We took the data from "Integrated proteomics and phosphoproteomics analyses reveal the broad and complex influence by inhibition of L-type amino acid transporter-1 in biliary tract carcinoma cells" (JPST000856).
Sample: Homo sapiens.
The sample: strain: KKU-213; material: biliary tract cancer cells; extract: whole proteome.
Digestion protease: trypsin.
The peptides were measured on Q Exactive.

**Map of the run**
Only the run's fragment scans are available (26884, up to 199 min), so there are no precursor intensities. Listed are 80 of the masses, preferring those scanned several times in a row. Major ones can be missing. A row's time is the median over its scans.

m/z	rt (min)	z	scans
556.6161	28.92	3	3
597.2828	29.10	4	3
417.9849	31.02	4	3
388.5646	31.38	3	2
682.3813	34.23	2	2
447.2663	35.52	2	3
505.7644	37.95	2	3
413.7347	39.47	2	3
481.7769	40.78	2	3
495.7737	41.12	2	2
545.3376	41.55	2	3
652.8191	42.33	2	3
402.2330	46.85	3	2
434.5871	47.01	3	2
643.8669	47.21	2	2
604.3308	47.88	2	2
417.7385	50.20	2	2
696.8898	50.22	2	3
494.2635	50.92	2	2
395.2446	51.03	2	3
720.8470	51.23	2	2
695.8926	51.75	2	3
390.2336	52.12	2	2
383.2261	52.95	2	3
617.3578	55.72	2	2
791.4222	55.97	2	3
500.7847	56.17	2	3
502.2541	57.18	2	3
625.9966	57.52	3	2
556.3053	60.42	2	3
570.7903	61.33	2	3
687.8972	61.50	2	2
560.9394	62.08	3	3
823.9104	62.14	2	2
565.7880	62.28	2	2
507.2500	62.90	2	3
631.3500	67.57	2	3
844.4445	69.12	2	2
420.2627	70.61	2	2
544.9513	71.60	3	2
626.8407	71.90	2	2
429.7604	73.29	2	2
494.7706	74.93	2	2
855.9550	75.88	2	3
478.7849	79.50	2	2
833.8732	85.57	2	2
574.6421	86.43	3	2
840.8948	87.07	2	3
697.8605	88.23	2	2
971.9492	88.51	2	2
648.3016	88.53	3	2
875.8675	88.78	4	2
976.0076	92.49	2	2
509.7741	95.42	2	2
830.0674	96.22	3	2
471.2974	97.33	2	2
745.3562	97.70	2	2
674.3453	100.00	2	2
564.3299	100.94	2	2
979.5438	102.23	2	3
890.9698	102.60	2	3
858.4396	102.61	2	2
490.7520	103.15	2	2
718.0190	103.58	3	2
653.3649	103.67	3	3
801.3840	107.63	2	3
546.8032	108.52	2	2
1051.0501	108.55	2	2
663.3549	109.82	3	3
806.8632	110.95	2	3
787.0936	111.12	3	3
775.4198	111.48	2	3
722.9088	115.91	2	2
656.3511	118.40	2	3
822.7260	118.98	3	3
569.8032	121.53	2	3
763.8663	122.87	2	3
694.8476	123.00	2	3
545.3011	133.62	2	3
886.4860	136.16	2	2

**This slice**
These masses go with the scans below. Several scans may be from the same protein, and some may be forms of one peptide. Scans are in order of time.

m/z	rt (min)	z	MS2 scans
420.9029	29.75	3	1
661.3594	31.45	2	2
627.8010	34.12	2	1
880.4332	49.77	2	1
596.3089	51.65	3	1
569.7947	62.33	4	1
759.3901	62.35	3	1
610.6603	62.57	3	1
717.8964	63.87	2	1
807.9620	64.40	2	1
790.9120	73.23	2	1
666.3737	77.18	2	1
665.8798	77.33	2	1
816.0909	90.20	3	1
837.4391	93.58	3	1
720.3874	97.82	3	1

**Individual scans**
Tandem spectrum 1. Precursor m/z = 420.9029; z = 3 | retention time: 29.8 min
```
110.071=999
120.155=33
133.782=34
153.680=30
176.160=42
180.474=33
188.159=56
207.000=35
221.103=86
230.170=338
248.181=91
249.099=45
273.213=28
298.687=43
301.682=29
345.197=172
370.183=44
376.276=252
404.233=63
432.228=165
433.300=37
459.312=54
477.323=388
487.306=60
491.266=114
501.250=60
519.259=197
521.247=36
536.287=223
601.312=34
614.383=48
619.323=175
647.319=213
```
Sequence: (+229.16)-DSSQHTK(+229.16)
Estimated confidence: 0.99
Protein: Heat shock 70 kDa protein 4L (HSPA4L, O95757)
Fragment assignments: 376.28 y1; 477.32 y2; 614.38 y3; 345.20 b1; 432.23 b2; 519.26 b3; 647.32 b4; 459.31 y2-H2O; 298.69 y3-H2O 2+; 501.25 b3-H2O; 404.23 a2; 491.27 a3; 619.32 a4; 110.07 imm. H; 230.17 whole tag

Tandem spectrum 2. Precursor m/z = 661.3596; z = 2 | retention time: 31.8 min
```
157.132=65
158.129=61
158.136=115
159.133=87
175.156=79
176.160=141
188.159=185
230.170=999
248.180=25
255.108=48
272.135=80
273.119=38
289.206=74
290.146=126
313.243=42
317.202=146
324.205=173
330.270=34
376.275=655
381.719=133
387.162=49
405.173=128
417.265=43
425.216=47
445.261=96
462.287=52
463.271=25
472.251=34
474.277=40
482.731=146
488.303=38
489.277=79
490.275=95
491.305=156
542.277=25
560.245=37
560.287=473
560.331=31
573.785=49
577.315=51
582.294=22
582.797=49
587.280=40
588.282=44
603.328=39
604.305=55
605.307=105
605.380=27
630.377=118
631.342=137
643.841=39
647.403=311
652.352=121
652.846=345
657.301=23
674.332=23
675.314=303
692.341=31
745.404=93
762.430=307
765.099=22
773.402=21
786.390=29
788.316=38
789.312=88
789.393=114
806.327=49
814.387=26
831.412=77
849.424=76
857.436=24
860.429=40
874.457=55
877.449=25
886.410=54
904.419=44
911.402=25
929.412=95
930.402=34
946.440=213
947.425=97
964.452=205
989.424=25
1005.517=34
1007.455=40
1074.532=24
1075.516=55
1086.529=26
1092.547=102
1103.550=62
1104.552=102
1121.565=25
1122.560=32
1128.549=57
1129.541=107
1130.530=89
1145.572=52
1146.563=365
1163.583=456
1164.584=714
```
Sequence: (+229.16)-SQDDRDK(+229.16)
Estimated confidence: 0.99
Protein: Sodium/potassium-transporting ATPase subunit beta-3 (ATP1B3, P54709)
Fragment assignments: 376.28 y1; 491.31 y2; 647.40 y3; 762.43 y4; 381.72 y4 2+; 877.45 y5; 1005.52 y6; 317.20 b1; 445.26 b2; 560.29 b3; 675.31 b4; 831.41 b5; 946.44 b6; 474.28 y2-NH3; 630.38 y3-NH3; 745.40 y4-NH3; 860.43 y5-NH3; 542.28 b3-H2O; 657.30 b4-H2O; 814.39 b5-NH3; 929.41 b6-NH3; 289.21 a1; 417.27 a2; 652.35 precursor-H2O 2+; 652.85 precursor-NH3 2+; 387.16 internal-DDR; 230.17 whole tag

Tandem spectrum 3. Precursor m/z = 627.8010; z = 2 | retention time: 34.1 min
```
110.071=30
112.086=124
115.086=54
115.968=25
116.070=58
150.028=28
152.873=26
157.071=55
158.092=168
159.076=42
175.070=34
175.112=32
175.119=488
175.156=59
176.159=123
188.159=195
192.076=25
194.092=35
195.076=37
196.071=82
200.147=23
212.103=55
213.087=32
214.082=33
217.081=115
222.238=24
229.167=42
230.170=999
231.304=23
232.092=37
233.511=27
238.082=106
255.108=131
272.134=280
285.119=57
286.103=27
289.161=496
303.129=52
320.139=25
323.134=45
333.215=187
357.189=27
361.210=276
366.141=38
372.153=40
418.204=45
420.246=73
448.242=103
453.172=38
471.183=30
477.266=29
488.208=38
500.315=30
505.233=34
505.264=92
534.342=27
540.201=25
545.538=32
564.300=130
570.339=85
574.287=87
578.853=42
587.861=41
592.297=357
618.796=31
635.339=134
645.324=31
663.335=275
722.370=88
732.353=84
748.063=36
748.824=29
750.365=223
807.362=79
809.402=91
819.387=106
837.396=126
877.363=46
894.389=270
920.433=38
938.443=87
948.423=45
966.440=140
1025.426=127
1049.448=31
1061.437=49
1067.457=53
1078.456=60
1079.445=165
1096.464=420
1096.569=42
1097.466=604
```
Sequence: (+229.16)-MSGSASSENR
Estimated confidence: 0.99
Protein: Trans-Golgi network integral membrane protein 2 (TGOLN2, O43493)
Fragment assignments: 175.12 y1; 289.16 y2; 418.20 y3; 505.23 y4; 807.36 y8; 894.39 y9; 361.21 b1; 448.24 b2; 505.26 b3; 592.30 b4; 663.34 b5; 750.37 b6; 837.40 b7; 966.44 b8; 158.09 y1-NH3; 272.13 y2-NH3; 488.21 y4-NH3; 877.36 y9-NH3; 574.29 b4-H2O; 645.32 b5-H2O; 732.35 b6-H2O; 819.39 b7-H2O; 948.42 b8-H2O; 333.22 a1; 420.25 a2; 477.27 a3; 564.30 a4; 635.34 a5; 722.37 a6; 809.40 a7; 938.44 a8; 618.80 precursor-H2O 2+; 159.08 internal-SA; 175.07 internal-SS; 214.08 internal-SGS-H2O; 217.08 internal-SE; 232.09 internal-SGS; 303.13 internal-SGSA; 112.09 imm. R-NH3; 230.17 whole tag

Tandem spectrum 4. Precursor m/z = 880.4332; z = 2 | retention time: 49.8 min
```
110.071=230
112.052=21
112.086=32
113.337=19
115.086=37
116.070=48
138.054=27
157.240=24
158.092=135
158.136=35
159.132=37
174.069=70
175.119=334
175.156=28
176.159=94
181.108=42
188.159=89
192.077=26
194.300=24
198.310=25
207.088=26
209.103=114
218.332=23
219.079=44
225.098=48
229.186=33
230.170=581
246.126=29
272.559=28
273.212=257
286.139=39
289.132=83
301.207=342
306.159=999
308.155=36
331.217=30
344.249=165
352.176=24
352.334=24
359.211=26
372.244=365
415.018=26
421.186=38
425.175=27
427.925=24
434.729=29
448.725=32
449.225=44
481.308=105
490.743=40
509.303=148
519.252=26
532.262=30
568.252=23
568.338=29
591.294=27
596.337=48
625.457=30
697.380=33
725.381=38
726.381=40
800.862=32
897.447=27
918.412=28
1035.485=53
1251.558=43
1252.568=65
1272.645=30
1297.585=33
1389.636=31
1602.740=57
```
Sequence: (+229.16)-AAHSEGNTTAGLDMR
Estimated confidence: 0.99
Protein: T-complex protein 1 subunit beta (CCT2, P78371)
Fragment assignments: 175.12 y1; 306.16 y2; 421.19 y3; 591.29 y5; 1035.49 y10; 1251.56 y12; 301.21 b1; 372.24 b2; 509.30 b3; 596.34 b4; 725.38 b5; 448.73 b7 2+; 158.09 y1-NH3; 289.13 y2-NH3; 273.21 a1; 344.25 a2; 481.31 a3; 568.34 a4; 697.38 a5; 181.11 internal-AH-CO; 207.09 internal-HS-H2O; 209.10 internal-AH; 225.10 internal-HS; 286.14 internal-GLD; 425.18 internal-AHSE; 110.07 imm. H; 112.09 imm. R-NH3; 230.17 whole tag; 1252.57 y12 isotope

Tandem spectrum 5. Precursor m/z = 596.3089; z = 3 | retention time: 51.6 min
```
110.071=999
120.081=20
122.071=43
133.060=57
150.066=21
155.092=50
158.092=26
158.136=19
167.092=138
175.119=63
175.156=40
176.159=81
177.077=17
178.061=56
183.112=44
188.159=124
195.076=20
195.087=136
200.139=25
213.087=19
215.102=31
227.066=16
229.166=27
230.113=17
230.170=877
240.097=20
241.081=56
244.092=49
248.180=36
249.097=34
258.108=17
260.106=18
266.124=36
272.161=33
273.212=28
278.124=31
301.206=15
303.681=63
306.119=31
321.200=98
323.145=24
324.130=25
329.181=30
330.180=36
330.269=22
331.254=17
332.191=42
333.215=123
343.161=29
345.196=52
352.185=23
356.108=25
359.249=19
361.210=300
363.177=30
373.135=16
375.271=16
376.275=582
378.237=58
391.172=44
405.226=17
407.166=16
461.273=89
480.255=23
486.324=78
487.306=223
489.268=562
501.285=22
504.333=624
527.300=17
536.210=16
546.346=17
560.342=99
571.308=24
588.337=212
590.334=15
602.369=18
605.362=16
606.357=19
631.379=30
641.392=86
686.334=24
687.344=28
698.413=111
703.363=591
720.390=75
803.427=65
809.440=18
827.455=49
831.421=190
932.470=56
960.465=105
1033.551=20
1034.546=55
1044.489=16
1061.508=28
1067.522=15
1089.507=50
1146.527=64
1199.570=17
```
Sequence: (+229.16)-MQVDQEEGHQK(+229.16)
Estimated confidence: 0.99
Protein: Heat shock 70 kDa protein 4L (HSPA4L, O95757)
Fragment assignments: 376.28 y1; 504.33 y2; 641.39 y3; 321.20 y3 2+; 698.41 y4; 827.46 y5; 361.21 b1; 489.27 b2; 588.34 b3; 703.36 b4; 831.42 b5; 960.47 b6; 1089.51 b7; 1146.53 b8; 359.25 y1-NH3; 486.32 y2-H2O; 487.31 y2-NH3; 809.44 y5-H2O; 405.23 y5-H2O 2+; 1067.52 y7-NH3; 571.31 b3-NH3; 686.33 b4-NH3; 333.22 a1; 461.27 a2; 560.34 a3; 803.43 a5; 932.47 a6; 1061.51 a7; 167.09 internal-GH-CO; 195.09 internal-GH; 215.10 internal-VD; 230.11 internal-QE-CO; 240.10 internal-QE-H2O; 244.09 internal-DQ; 258.11 internal-QE; 266.12 internal-HQ; 306.12 internal-EGH-H2O; 323.15 internal-GHQ; 324.13 internal-EGH; 343.16 internal-QVD; 373.14 internal-DQE; 110.07 imm. H; 230.17 whole tag

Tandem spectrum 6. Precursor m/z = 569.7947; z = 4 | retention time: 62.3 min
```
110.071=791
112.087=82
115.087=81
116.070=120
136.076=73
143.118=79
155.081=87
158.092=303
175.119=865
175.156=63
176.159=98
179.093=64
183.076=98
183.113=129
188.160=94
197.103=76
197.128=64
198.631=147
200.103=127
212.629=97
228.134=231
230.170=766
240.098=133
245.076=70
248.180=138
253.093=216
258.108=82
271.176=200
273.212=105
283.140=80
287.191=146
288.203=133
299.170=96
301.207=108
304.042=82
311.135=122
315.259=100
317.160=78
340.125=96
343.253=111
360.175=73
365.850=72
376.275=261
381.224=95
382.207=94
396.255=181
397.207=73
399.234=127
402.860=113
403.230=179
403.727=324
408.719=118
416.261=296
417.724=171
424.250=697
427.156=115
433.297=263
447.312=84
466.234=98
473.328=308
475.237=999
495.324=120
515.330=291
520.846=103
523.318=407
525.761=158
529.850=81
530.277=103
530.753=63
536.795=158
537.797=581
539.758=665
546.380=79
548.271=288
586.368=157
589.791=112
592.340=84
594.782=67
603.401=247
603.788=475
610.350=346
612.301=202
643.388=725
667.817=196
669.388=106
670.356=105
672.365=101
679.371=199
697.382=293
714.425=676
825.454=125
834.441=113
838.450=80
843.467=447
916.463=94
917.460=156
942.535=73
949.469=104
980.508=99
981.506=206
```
Sequence: (+229.16)-GHVSSHDEQQVEAGAVQLR
Estimated confidence: 0.99
Protein: A-kinase anchor protein 1, mitochondrial (AKAP1, Q92667)
Fragment assignments: 175.12 y1; 288.20 y2; 416.26 y3; 515.33 y4; 586.37 y5; 643.39 y6; 714.43 y7; 843.47 y8; 942.54 y9; 287.19 b1; 424.25 b2; 212.63 b2 2+; 523.32 b3; 610.35 b4; 697.38 b5; 834.44 b6; 417.72 b6 2+; 949.47 b7; 475.24 b7 2+; 317.16 b7 3+; 539.76 b8 2+; 360.18 b8 3+; 603.79 b9 2+; 402.86 b9 3+; 667.82 b10 2+; 158.09 y1-NH3; 271.18 y2-NH3; 399.23 y3-NH3; 825.45 y8-H2O; 592.34 b4-H2O; 679.37 b5-H2O; 408.72 b6-H2O 2+; 466.23 b7-H2O 2+; 530.75 b8-H2O 2+; 594.78 b9-H2O 2+; 396.26 a2; 495.32 a3; 669.39 a5; 200.10 internal-AGA; 228.13 internal-QV; 240.10 internal-EQ-H2O; 245.08 internal-DE; 253.09 internal-HD; 258.11 internal-EQ; 299.17 internal-AVQ; 340.13 internal-SHD; 427.16 internal-SSHD; 110.07 imm. H; 112.09 imm. R-NH3; 230.17 whole tag

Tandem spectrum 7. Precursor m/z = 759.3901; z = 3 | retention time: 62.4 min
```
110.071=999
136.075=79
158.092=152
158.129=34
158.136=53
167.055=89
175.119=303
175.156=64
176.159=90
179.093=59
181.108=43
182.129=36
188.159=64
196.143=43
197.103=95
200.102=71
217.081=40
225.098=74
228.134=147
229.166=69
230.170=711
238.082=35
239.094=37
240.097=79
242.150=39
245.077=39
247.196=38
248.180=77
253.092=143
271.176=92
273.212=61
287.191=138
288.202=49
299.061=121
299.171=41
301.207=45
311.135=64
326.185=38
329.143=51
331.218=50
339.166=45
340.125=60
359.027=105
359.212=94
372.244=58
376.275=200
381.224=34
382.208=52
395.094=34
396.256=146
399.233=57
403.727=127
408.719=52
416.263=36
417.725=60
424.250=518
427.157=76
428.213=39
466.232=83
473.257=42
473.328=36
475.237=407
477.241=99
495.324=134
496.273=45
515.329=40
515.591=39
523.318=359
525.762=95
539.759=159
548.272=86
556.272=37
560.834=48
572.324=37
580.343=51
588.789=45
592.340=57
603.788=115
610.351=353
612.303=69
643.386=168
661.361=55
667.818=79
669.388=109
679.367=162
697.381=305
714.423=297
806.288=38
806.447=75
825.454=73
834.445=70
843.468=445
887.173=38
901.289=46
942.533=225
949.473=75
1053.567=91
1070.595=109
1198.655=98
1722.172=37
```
Same neutral mass as scan 6, at another charge and at about the same time. The peaks in common include that scan's y1, y2, y3, y4, y6, y7, y8 and y9.
Sequence: (+229.16)-GHVSSHDEQQVEAGAVQLR
Estimated confidence: 0.99
Protein: A-kinase anchor protein 1, mitochondrial (AKAP1, Q92667)
Fragment assignments: 175.12 y1; 288.20 y2; 416.26 y3; 515.33 y4; 643.39 y6; 714.42 y7; 843.47 y8; 942.53 y9; 1070.60 y10; 1198.66 y11; 287.19 b1; 424.25 b2; 523.32 b3; 610.35 b4; 697.38 b5; 834.45 b6; 417.73 b6 2+; 949.47 b7; 475.24 b7 2+; 539.76 b8 2+; 603.79 b9 2+; 667.82 b10 2+; 158.09 y1-NH3; 271.18 y2-NH3; 399.23 y3-NH3; 825.45 y8-H2O; 1053.57 y10-NH3; 592.34 b4-H2O; 679.37 b5-H2O; 408.72 b6-H2O 2+; 466.23 b7-H2O 2+; 396.26 a2; 495.32 a3; 669.39 a5; 806.45 a6; 197.10 internal-SH-CO; 200.10 internal-AGA; 217.08 internal-DE-CO; 225.10 internal-SH; 228.13 internal-QV; 242.15 internal-QL; 245.08 internal-DE; 253.09 internal-HD; 299.17 internal-AVQ; 329.14 internal-EAGA; 340.13 internal-SHD; 427.16 internal-SSHD; 428.21 internal-QVEA; 110.07 imm. H; 230.17 whole tag

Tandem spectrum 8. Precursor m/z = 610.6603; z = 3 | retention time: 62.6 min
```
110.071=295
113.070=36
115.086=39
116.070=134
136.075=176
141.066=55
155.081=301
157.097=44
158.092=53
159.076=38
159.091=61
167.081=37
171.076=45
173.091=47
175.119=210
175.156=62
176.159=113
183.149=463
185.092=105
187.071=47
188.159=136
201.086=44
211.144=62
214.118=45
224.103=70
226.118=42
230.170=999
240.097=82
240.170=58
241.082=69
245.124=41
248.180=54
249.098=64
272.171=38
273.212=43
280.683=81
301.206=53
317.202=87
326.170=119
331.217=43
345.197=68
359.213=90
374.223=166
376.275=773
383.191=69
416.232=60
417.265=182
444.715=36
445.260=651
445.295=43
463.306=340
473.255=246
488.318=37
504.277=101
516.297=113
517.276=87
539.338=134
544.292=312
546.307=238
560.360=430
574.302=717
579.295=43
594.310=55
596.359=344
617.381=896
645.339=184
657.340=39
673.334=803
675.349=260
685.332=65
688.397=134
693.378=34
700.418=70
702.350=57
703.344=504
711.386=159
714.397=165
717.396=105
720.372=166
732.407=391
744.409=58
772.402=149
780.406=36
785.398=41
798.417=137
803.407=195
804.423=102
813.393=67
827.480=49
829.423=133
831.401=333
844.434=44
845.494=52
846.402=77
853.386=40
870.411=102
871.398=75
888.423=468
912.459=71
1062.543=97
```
Sequence: (+229.16)-SGAEEQGPIDGPSK(+229.16)
Estimated confidence: 0.99
Protein: Trans-Golgi network integral membrane protein 2 (TGOLN2, O43493)
Fragment assignments: 376.28 y1; 463.31 y2; 560.36 y3; 280.68 y3 2+; 617.38 y4; 732.41 y5; 845.49 y6; 317.20 b1; 374.22 b2; 445.26 b3; 574.30 b4; 703.34 b5; 831.40 b6; 888.42 b7; 445.30 y2-H2O; 272.17 y3-NH3 2+; 714.40 y5-H2O; 827.48 y6-H2O; 685.33 b5-H2O; 813.39 b6-H2O; 870.41 b7-H2O; 871.40 b7-NH3; 417.27 a3; 546.31 a4; 675.35 a5; 803.41 a6; 155.08 internal-GP; 157.10 internal-PS-CO; 167.08 internal-PS-H2O; 173.09 internal-AE-CO; 183.15 internal-PI-CO; 185.09 internal-PS; 201.09 internal-AE; 211.14 internal-PI; 326.17 internal-PID; 383.19 internal-GPID; 230.17 whole tag

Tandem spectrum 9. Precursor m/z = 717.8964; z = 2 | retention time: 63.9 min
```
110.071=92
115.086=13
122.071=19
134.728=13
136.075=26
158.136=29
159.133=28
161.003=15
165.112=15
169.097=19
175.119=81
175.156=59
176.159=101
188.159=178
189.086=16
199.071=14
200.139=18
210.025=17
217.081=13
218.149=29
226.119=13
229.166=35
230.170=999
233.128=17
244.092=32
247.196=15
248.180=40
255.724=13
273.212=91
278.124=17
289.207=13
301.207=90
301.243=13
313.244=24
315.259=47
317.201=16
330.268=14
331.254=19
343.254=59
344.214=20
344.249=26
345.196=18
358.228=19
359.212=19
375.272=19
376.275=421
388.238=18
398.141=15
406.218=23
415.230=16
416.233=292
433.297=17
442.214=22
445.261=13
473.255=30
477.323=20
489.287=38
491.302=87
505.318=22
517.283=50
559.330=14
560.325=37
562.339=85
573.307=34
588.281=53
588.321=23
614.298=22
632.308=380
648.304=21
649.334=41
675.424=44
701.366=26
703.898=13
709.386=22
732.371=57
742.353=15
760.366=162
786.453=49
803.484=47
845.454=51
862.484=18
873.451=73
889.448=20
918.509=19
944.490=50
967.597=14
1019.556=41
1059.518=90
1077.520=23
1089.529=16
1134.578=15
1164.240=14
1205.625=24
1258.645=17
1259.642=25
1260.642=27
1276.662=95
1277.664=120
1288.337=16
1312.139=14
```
Sequence: (+229.16)-ADTN(+0.98)QLADK(+229.16)
Estimated confidence: 0.99
Protein: Trans-Golgi network integral membrane protein 2 (TGOLN2, O43493)
Fragment assignments: 376.28 y1; 491.30 y2; 562.34 y3; 675.42 y4; 803.48 y5; 918.51 y6; 1019.56 y7; 1134.58 y8; 301.21 b1; 416.23 b2; 517.28 b3; 632.31 b4; 760.37 b5; 873.45 b6; 944.49 b7; 1059.52 b8; 786.45 y5-NH3; 614.30 b4-H2O; 742.35 b5-H2O; 273.21 a1; 388.24 a2; 489.29 a3; 732.37 a5; 845.45 a6; 709.39 precursor-NH3 2+; 189.09 internal-DT-CO; 199.07 internal-DT-H2O; 217.08 internal-DT; 244.09 internal-N(+0.98)Q; 230.17 whole tag

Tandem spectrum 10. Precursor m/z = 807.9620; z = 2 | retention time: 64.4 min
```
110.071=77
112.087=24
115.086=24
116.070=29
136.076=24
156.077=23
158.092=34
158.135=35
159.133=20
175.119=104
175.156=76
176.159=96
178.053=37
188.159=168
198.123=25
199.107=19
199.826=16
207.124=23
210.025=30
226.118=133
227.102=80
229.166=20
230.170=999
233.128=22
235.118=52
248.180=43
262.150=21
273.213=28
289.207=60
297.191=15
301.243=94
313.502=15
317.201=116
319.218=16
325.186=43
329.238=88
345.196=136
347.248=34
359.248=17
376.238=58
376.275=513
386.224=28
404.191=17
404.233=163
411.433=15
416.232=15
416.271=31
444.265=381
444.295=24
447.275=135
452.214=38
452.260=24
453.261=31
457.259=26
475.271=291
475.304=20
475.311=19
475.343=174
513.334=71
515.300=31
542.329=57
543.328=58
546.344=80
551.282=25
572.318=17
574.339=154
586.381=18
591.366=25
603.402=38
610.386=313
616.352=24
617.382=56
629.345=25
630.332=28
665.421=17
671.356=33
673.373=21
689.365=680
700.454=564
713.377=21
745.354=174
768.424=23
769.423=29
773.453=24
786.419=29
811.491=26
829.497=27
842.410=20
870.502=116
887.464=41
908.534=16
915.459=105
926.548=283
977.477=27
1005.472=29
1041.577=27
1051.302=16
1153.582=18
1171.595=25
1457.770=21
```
Sequence: (+229.16)-SSAVDPEPQVK(+229.16)
Estimated confidence: 0.99
Protein: Heterochromatin protein 1-binding protein 3 (HP1BP3, Q5SSJ5)
Fragment assignments: 376.28 y1; 475.34 y2; 603.40 y3; 700.45 y4; 829.50 y5; 926.55 y6; 1041.58 y7; 317.20 b1; 404.23 b2; 475.27 b3; 574.34 b4; 689.37 b5; 786.42 b6; 915.46 b7; 359.25 y1-NH3; 586.38 y3-NH3; 811.49 y5-H2O; 908.53 y6-H2O; 386.22 b2-H2O; 457.26 b3-H2O; 671.36 b5-H2O; 289.21 a1; 376.24 a2; 447.28 a3; 546.34 a4; 887.46 a7; 198.12 internal-PQ-CO; 199.11 internal-PE-CO; 226.12 internal-PQ; 227.10 internal-PE; 325.19 internal-PQV; 452.21 internal-PEPQ; 551.28 internal-PEPQV; 230.17 whole tag

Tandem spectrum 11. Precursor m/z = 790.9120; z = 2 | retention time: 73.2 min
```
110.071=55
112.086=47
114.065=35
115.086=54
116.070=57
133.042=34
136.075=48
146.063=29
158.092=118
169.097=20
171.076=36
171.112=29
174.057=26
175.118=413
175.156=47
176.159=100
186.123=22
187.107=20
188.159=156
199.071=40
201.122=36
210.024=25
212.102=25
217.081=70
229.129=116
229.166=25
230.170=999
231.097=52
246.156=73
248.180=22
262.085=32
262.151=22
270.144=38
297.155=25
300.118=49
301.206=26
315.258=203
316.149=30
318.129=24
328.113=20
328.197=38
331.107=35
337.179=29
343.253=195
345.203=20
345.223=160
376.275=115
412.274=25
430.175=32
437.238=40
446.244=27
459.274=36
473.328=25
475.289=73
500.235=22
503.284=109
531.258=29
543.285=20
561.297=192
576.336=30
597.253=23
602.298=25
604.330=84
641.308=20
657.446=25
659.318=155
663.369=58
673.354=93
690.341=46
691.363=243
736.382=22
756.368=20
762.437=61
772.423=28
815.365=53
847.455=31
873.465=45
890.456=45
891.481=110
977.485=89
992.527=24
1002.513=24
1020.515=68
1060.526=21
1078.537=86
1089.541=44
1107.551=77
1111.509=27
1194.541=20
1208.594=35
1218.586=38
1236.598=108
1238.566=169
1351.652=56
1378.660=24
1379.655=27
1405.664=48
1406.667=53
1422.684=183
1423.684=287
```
Sequence: (+229.16)-LC(+57.02)TSVTESEVAR
Estimated confidence: 0.99
Protein: Mitochondrial-processing peptidase subunit beta (PMPCB, O75439)
Fragment assignments: 175.12 y1; 246.16 y2; 345.22 y3; 561.30 y5; 690.34 y6; 890.46 y8; 977.49 y9; 1078.54 y10; 1238.57 y11; 343.25 b1; 503.28 b2; 604.33 b3; 691.36 b4; 891.48 b6; 1020.52 b7; 1107.55 b8; 1236.60 b9; 158.09 y1-NH3; 229.13 y2-NH3; 328.20 y3-NH3; 543.29 y5-H2O; 1060.53 y10-H2O; 531.26 y10-NH3 2+; 673.35 b4-H2O; 772.42 b5-H2O; 873.47 b6-H2O; 1002.51 b7-H2O; 1089.54 b8-H2O; 1218.59 b9-H2O; 315.26 a1; 475.29 a2; 576.34 a3; 663.37 a4; 992.53 a7; 1208.59 a9; 169.10 internal-SV-H2O; 171.11 internal-VA; 187.11 internal-SV; 199.07 internal-ES-H2O; 201.12 internal-VT; 217.08 internal-ES; 231.10 internal-TE; 262.09 internal-C(+57.02)T; 300.12 internal-TES-H2O; 316.15 internal-SEV; 318.13 internal-TES; 112.09 imm. R-NH3; 133.04 imm. C(cam); 230.17 whole tag

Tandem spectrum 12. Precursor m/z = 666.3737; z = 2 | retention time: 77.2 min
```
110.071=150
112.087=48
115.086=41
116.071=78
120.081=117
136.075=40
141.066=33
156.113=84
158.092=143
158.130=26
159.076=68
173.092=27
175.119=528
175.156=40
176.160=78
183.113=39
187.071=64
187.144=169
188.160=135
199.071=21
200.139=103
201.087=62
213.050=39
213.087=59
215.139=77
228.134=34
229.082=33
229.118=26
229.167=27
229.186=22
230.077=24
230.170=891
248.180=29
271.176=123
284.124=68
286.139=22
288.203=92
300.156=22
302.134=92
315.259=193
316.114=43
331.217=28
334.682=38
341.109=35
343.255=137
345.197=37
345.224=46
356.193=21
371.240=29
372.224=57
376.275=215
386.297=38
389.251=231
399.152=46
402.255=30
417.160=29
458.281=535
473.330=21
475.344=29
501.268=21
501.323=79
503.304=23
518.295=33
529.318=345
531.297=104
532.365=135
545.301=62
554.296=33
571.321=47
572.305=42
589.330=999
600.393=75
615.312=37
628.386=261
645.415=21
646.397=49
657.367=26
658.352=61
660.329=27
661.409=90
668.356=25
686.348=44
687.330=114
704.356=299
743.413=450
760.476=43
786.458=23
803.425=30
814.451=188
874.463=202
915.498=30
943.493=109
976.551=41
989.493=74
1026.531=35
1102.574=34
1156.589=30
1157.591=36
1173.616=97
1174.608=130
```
Sequence: (+229.16)-IDAVN(+0.98)AETIR
Estimated confidence: 0.99
Protein: Mitochondrial-processing peptidase subunit beta (PMPCB, O75439)
Fragment assignments: 175.12 y1; 288.20 y2; 389.25 y3; 518.30 y4; 589.33 y5; 704.36 y6; 803.43 y7; 874.46 y8; 989.49 y9; 343.26 b1; 458.28 b2; 529.32 b3; 628.39 b4; 743.41 b5; 814.45 b6; 943.49 b7; 158.09 y1-NH3; 271.18 y2-NH3; 371.24 y3-H2O; 372.22 y3-NH3; 501.27 y4-NH3; 571.32 y5-H2O; 572.31 y5-NH3; 686.35 y6-H2O; 687.33 y6-NH3; 1026.53 b8-H2O; 315.26 a1; 501.32 a3; 600.39 a4; 786.46 a6; 915.50 a7; 657.37 precursor-H2O 2+; 159.08 internal-DA-CO; 173.09 internal-AE-CO; 187.07 internal-DA; 187.14 internal-TI-CO; 201.09 internal-AE; 215.14 internal-TI; 284.12 internal-AET-H2O; 286.14 internal-DAV; 302.13 internal-AET; 316.11 internal-N(+0.98)AE; 417.16 internal-N(+0.98)AET; 112.09 imm. R-NH3; 230.17 whole tag

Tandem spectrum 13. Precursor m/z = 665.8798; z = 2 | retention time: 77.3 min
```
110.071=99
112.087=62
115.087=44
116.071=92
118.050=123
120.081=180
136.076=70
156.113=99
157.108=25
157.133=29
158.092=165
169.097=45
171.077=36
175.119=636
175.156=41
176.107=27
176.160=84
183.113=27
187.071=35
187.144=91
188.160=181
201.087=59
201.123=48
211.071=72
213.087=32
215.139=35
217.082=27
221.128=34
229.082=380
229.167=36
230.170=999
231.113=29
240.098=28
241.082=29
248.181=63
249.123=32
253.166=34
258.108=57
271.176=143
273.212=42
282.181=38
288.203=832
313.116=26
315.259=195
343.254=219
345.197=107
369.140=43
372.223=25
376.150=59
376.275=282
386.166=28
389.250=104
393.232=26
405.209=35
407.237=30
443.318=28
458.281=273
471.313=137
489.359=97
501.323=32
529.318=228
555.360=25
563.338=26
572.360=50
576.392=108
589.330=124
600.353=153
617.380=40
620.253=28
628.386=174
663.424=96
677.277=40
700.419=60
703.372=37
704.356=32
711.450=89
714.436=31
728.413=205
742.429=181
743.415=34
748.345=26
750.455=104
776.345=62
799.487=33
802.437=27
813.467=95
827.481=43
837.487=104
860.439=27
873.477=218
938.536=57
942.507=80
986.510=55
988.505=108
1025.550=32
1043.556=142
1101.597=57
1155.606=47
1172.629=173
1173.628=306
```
Relative to scan 12, this peptide measures about 0.99 Da lighter. The peaks in common include that scan's b1, b2, b3, b4, y1, y2, y3 and y5. Moved by the same mass: that scan's b5 to 742.43, b6 to 813.47, b7 to 942.51, y6 to 703.37, y7 to 802.44.
Sequence: (+229.16)-IDAVNAETIR
Estimated confidence: 0.99
Protein: Mitochondrial-processing peptidase subunit beta (PMPCB, O75439)
Fragment assignments: 175.12 y1; 288.20 y2; 389.25 y3; 589.33 y5; 703.37 y6; 802.44 y7; 873.48 y8; 988.51 y9; 343.25 b1; 458.28 b2; 529.32 b3; 628.39 b4; 742.43 b5; 813.47 b6; 942.51 b7; 1043.56 b8; 157.11 y1-H2O; 158.09 y1-NH3; 271.18 y2-NH3; 372.22 y3-NH3; 1025.55 b8-H2O; 315.26 a1; 501.32 a3; 714.44 a5; 112.09 imm. R-NH3; 230.17 whole tag

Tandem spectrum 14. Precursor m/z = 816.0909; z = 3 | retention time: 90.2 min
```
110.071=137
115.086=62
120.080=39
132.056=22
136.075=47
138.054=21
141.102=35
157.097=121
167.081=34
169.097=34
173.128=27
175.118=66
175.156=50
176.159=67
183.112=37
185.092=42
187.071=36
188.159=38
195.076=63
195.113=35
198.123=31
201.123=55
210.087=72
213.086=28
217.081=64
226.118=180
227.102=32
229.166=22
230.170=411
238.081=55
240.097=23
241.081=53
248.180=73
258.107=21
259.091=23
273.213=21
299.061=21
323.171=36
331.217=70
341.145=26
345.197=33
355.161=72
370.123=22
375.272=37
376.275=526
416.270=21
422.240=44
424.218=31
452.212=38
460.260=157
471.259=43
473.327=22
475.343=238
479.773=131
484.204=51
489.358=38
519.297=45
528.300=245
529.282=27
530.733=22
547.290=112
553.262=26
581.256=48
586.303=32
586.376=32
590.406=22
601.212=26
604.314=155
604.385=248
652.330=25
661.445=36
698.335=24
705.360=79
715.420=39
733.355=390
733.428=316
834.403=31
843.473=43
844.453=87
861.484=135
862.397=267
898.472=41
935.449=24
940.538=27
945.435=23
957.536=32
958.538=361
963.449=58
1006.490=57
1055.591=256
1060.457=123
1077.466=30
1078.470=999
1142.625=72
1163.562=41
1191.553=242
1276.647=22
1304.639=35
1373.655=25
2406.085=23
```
Sequence: (+229.16)-TESGEETDLISPPQEEVK(+229.16)
Estimated confidence: 0.99
Protein: Trans-Golgi network integral membrane protein 2 (TGOLN2, O43493)
Fragment assignments: 376.28 y1; 475.34 y2; 604.39 y3; 733.43 y4; 861.48 y5; 958.54 y6; 479.77 y6 2+; 1055.59 y7; 528.30 y7 2+; 1142.63 y8; 331.22 b1; 460.26 b2; 547.29 b3; 604.31 b4; 733.36 b5; 862.40 b6; 963.45 b7; 1078.47 b8; 1191.55 b9; 1304.64 b10; 586.38 y3-H2O; 715.42 y4-H2O; 843.47 y5-H2O; 844.45 y5-NH3; 422.24 y5-H2O 2+; 471.26 y6-NH3 2+; 529.28 b3-H2O; 586.30 b4-H2O; 945.44 b7-H2O; 1060.46 b8-H2O; 1373.66 b11-H2O; 519.30 a3; 705.36 a5; 834.40 a6; 935.45 a7; 1163.56 a9; 1276.65 a10; 157.10 internal-SP-CO; 167.08 internal-SP-H2O; 173.13 internal-IS-CO; 183.11 internal-IS-H2O; 185.09 internal-SP; 187.07 internal-GE; 195.11 internal-PP; 198.12 internal-PQ-CO; 201.12 internal-IS; 217.08 internal-ES; 226.12 internal-PQ; 240.10 internal-QE-H2O; 241.08 internal-EE-H2O; 258.11 internal-QE; 259.09 internal-EE; 323.17 internal-PPQ; 355.16 internal-PQE; 452.21 internal-PPQE; 484.20 internal-PQEE; 581.26 internal-PPQEE; 230.17 whole tag

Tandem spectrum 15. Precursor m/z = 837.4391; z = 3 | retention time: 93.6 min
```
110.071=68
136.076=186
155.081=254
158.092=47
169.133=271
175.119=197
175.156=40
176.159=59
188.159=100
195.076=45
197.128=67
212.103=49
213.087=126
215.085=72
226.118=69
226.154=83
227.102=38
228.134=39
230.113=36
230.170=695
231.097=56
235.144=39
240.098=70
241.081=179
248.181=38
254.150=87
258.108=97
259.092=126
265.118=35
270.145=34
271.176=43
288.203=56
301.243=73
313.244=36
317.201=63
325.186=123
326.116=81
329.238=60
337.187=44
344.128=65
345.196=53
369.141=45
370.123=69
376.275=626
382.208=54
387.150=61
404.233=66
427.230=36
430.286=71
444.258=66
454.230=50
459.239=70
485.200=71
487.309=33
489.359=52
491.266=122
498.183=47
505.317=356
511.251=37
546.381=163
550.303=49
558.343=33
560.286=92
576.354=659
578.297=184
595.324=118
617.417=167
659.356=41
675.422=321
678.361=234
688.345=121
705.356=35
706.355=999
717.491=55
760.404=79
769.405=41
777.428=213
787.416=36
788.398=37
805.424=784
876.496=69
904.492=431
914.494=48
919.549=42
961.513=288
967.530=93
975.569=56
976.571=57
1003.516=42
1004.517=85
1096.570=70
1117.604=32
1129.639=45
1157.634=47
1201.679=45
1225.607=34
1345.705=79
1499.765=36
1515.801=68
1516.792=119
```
Sequence: (+229.16)-SSSSQVVGPVQEEEYVAEK(+229.16)
Estimated confidence: 0.99
Protein: A-kinase anchor protein 1, mitochondrial (AKAP1, Q92667)
Fragment assignments: 376.28 y1; 505.32 y2; 576.35 y3; 675.42 y4; 967.53 y6; 1096.57 y7; 1225.61 y8; 317.20 b1; 404.23 b2; 491.27 b3; 578.30 b4; 706.36 b5; 805.42 b6; 904.49 b7; 961.51 b8; 1157.63 b10; 487.31 y2-H2O; 558.34 y3-H2O; 560.29 b4-H2O; 688.35 b5-H2O; 787.42 b6-H2O; 788.40 b6-NH3; 550.30 a4; 678.36 a5; 777.43 a6; 876.50 a7; 1129.64 a10; 155.08 internal-GP; 169.13 internal-PV-CO; 197.13 internal-PV; 228.13 internal-QV; 230.11 internal-QE-CO; 231.10 internal-EE-CO; 240.10 internal-QE-H2O; 241.08 internal-EE-H2O; 254.15 internal-VGP; 258.11 internal-QE; 259.09 internal-EE; 325.19 internal-PVQ; 369.14 internal-QEE-H2O; 382.21 internal-GPVQ; 387.15 internal-QEE; 454.23 internal-PVQE; 136.08 imm. Y; 230.17 whole tag

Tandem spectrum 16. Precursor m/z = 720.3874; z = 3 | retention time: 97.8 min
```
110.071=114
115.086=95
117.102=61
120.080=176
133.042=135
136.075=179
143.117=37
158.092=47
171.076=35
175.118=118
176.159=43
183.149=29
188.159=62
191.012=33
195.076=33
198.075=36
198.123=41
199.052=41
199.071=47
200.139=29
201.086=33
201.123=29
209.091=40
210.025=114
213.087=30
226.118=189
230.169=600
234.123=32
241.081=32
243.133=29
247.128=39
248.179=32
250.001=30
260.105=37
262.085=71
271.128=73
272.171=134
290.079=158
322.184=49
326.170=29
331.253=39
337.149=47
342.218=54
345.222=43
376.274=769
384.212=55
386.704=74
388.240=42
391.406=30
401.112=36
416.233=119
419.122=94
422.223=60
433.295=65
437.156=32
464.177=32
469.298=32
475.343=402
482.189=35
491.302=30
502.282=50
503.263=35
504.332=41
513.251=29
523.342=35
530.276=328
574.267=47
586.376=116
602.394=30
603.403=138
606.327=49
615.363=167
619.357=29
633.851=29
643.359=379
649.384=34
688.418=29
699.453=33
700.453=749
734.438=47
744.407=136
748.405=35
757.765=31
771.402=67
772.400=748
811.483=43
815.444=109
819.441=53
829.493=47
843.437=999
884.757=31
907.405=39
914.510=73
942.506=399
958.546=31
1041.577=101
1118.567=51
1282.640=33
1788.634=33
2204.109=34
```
Sequence: (+229.16)-GENLEAVVC(+57.02)EEPQVK(+229.16)
Estimated confidence: 0.99
Protein: CD99 antigen-like protein 2 (CD99L2, Q8TCZ2)
Fragment assignments: 376.27 y1; 475.34 y2; 603.40 y3; 700.45 y4; 829.49 y5; 958.55 y6; 1118.57 y7; 815.44 y12 2+; 416.23 b2; 530.28 b3; 643.36 b4; 772.40 b5; 843.44 b6; 942.51 b7; 1041.58 b8; 586.38 y3-NH3; 342.22 y4-NH3 2+; 811.48 y5-H2O; 513.25 b3-NH3; 388.24 a2; 502.28 a3; 615.36 a4; 744.41 a5; 914.51 a7; 198.12 internal-PQ-CO; 201.09 internal-EA; 226.12 internal-PQ; 243.13 internal-LE; 260.11 internal-VC(+57.02); 262.09 internal-C(+57.02)E-CO; 290.08 internal-C(+57.02)E; 401.11 internal-C(+57.02)EE-H2O; 419.12 internal-C(+57.02)EE; 133.04 imm. C(cam); 230.17 whole tag

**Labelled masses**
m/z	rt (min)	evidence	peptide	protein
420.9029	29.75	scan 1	(+229.16)-DSSQHTK(+229.16)	HSPA4L
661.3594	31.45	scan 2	(+229.16)-SQDDRDK(+229.16)	ATP1B3
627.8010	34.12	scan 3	(+229.16)-MSGSASSENR	TGOLN2
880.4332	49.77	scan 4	(+229.16)-AAHSEGNTTAGLDMR	CCT2
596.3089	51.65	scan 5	(+229.16)-MQVDQEEGHQK(+229.16)	HSPA4L
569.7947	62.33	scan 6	(+229.16)-GHVSSHDEQQVEAGAVQLR	AKAP1
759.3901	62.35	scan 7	(+229.16)-GHVSSHDEQQVEAGAVQLR	AKAP1
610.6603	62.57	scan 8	(+229.16)-SGAEEQGPIDGPSK(+229.16)	TGOLN2
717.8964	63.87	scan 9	(+229.16)-ADTN(+0.98)QLADK(+229.16)	TGOLN2
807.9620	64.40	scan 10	(+229.16)-SSAVDPEPQVK(+229.16)	HP1BP3
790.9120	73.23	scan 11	(+229.16)-LC(+57.02)TSVTESEVAR	PMPCB
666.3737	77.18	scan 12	(+229.16)-IDAVN(+0.98)AETIR	PMPCB
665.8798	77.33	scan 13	(+229.16)-IDAVNAETIR	PMPCB
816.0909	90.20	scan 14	(+229.16)-TESGEETDLISPPQEEVK(+229.16)	TGOLN2
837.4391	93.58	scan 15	(+229.16)-SSSSQVVGPVQEEEYVAEK(+229.16)	AKAP1
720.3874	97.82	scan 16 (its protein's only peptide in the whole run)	(+229.16)-GENLEAVVC(+57.02)EEPQVK(+229.16)	CD99L2 (rests on one peptide)

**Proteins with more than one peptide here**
- Scans 1 and 5: 2 peptides of Heat shock 70 kDa protein 4L (HSPA4L, O95757). These scans cover residues 529-539 and 825-831 of its 839 residues.
- Scans 3, 8, 9 and 14: 4 peptides of Trans-Golgi network integral membrane protein 2 (TGOLN2, O43493). These scans cover residues 224-237, 278-286, 296-313 and 346-355 of its 437 residues.
- Scans 6, 7 and 15: 2 peptides of A-kinase anchor protein 1, mitochondrial (AKAP1, Q92667). These scans cover residues 31-49 and 248-266 of its 903 residues.
- Scans 11, 12 and 13: 2 peptides of Mitochondrial-processing peptidase subunit beta (PMPCB, O75439). These scans cover residues 388-399 and 442-451 of its 489 residues.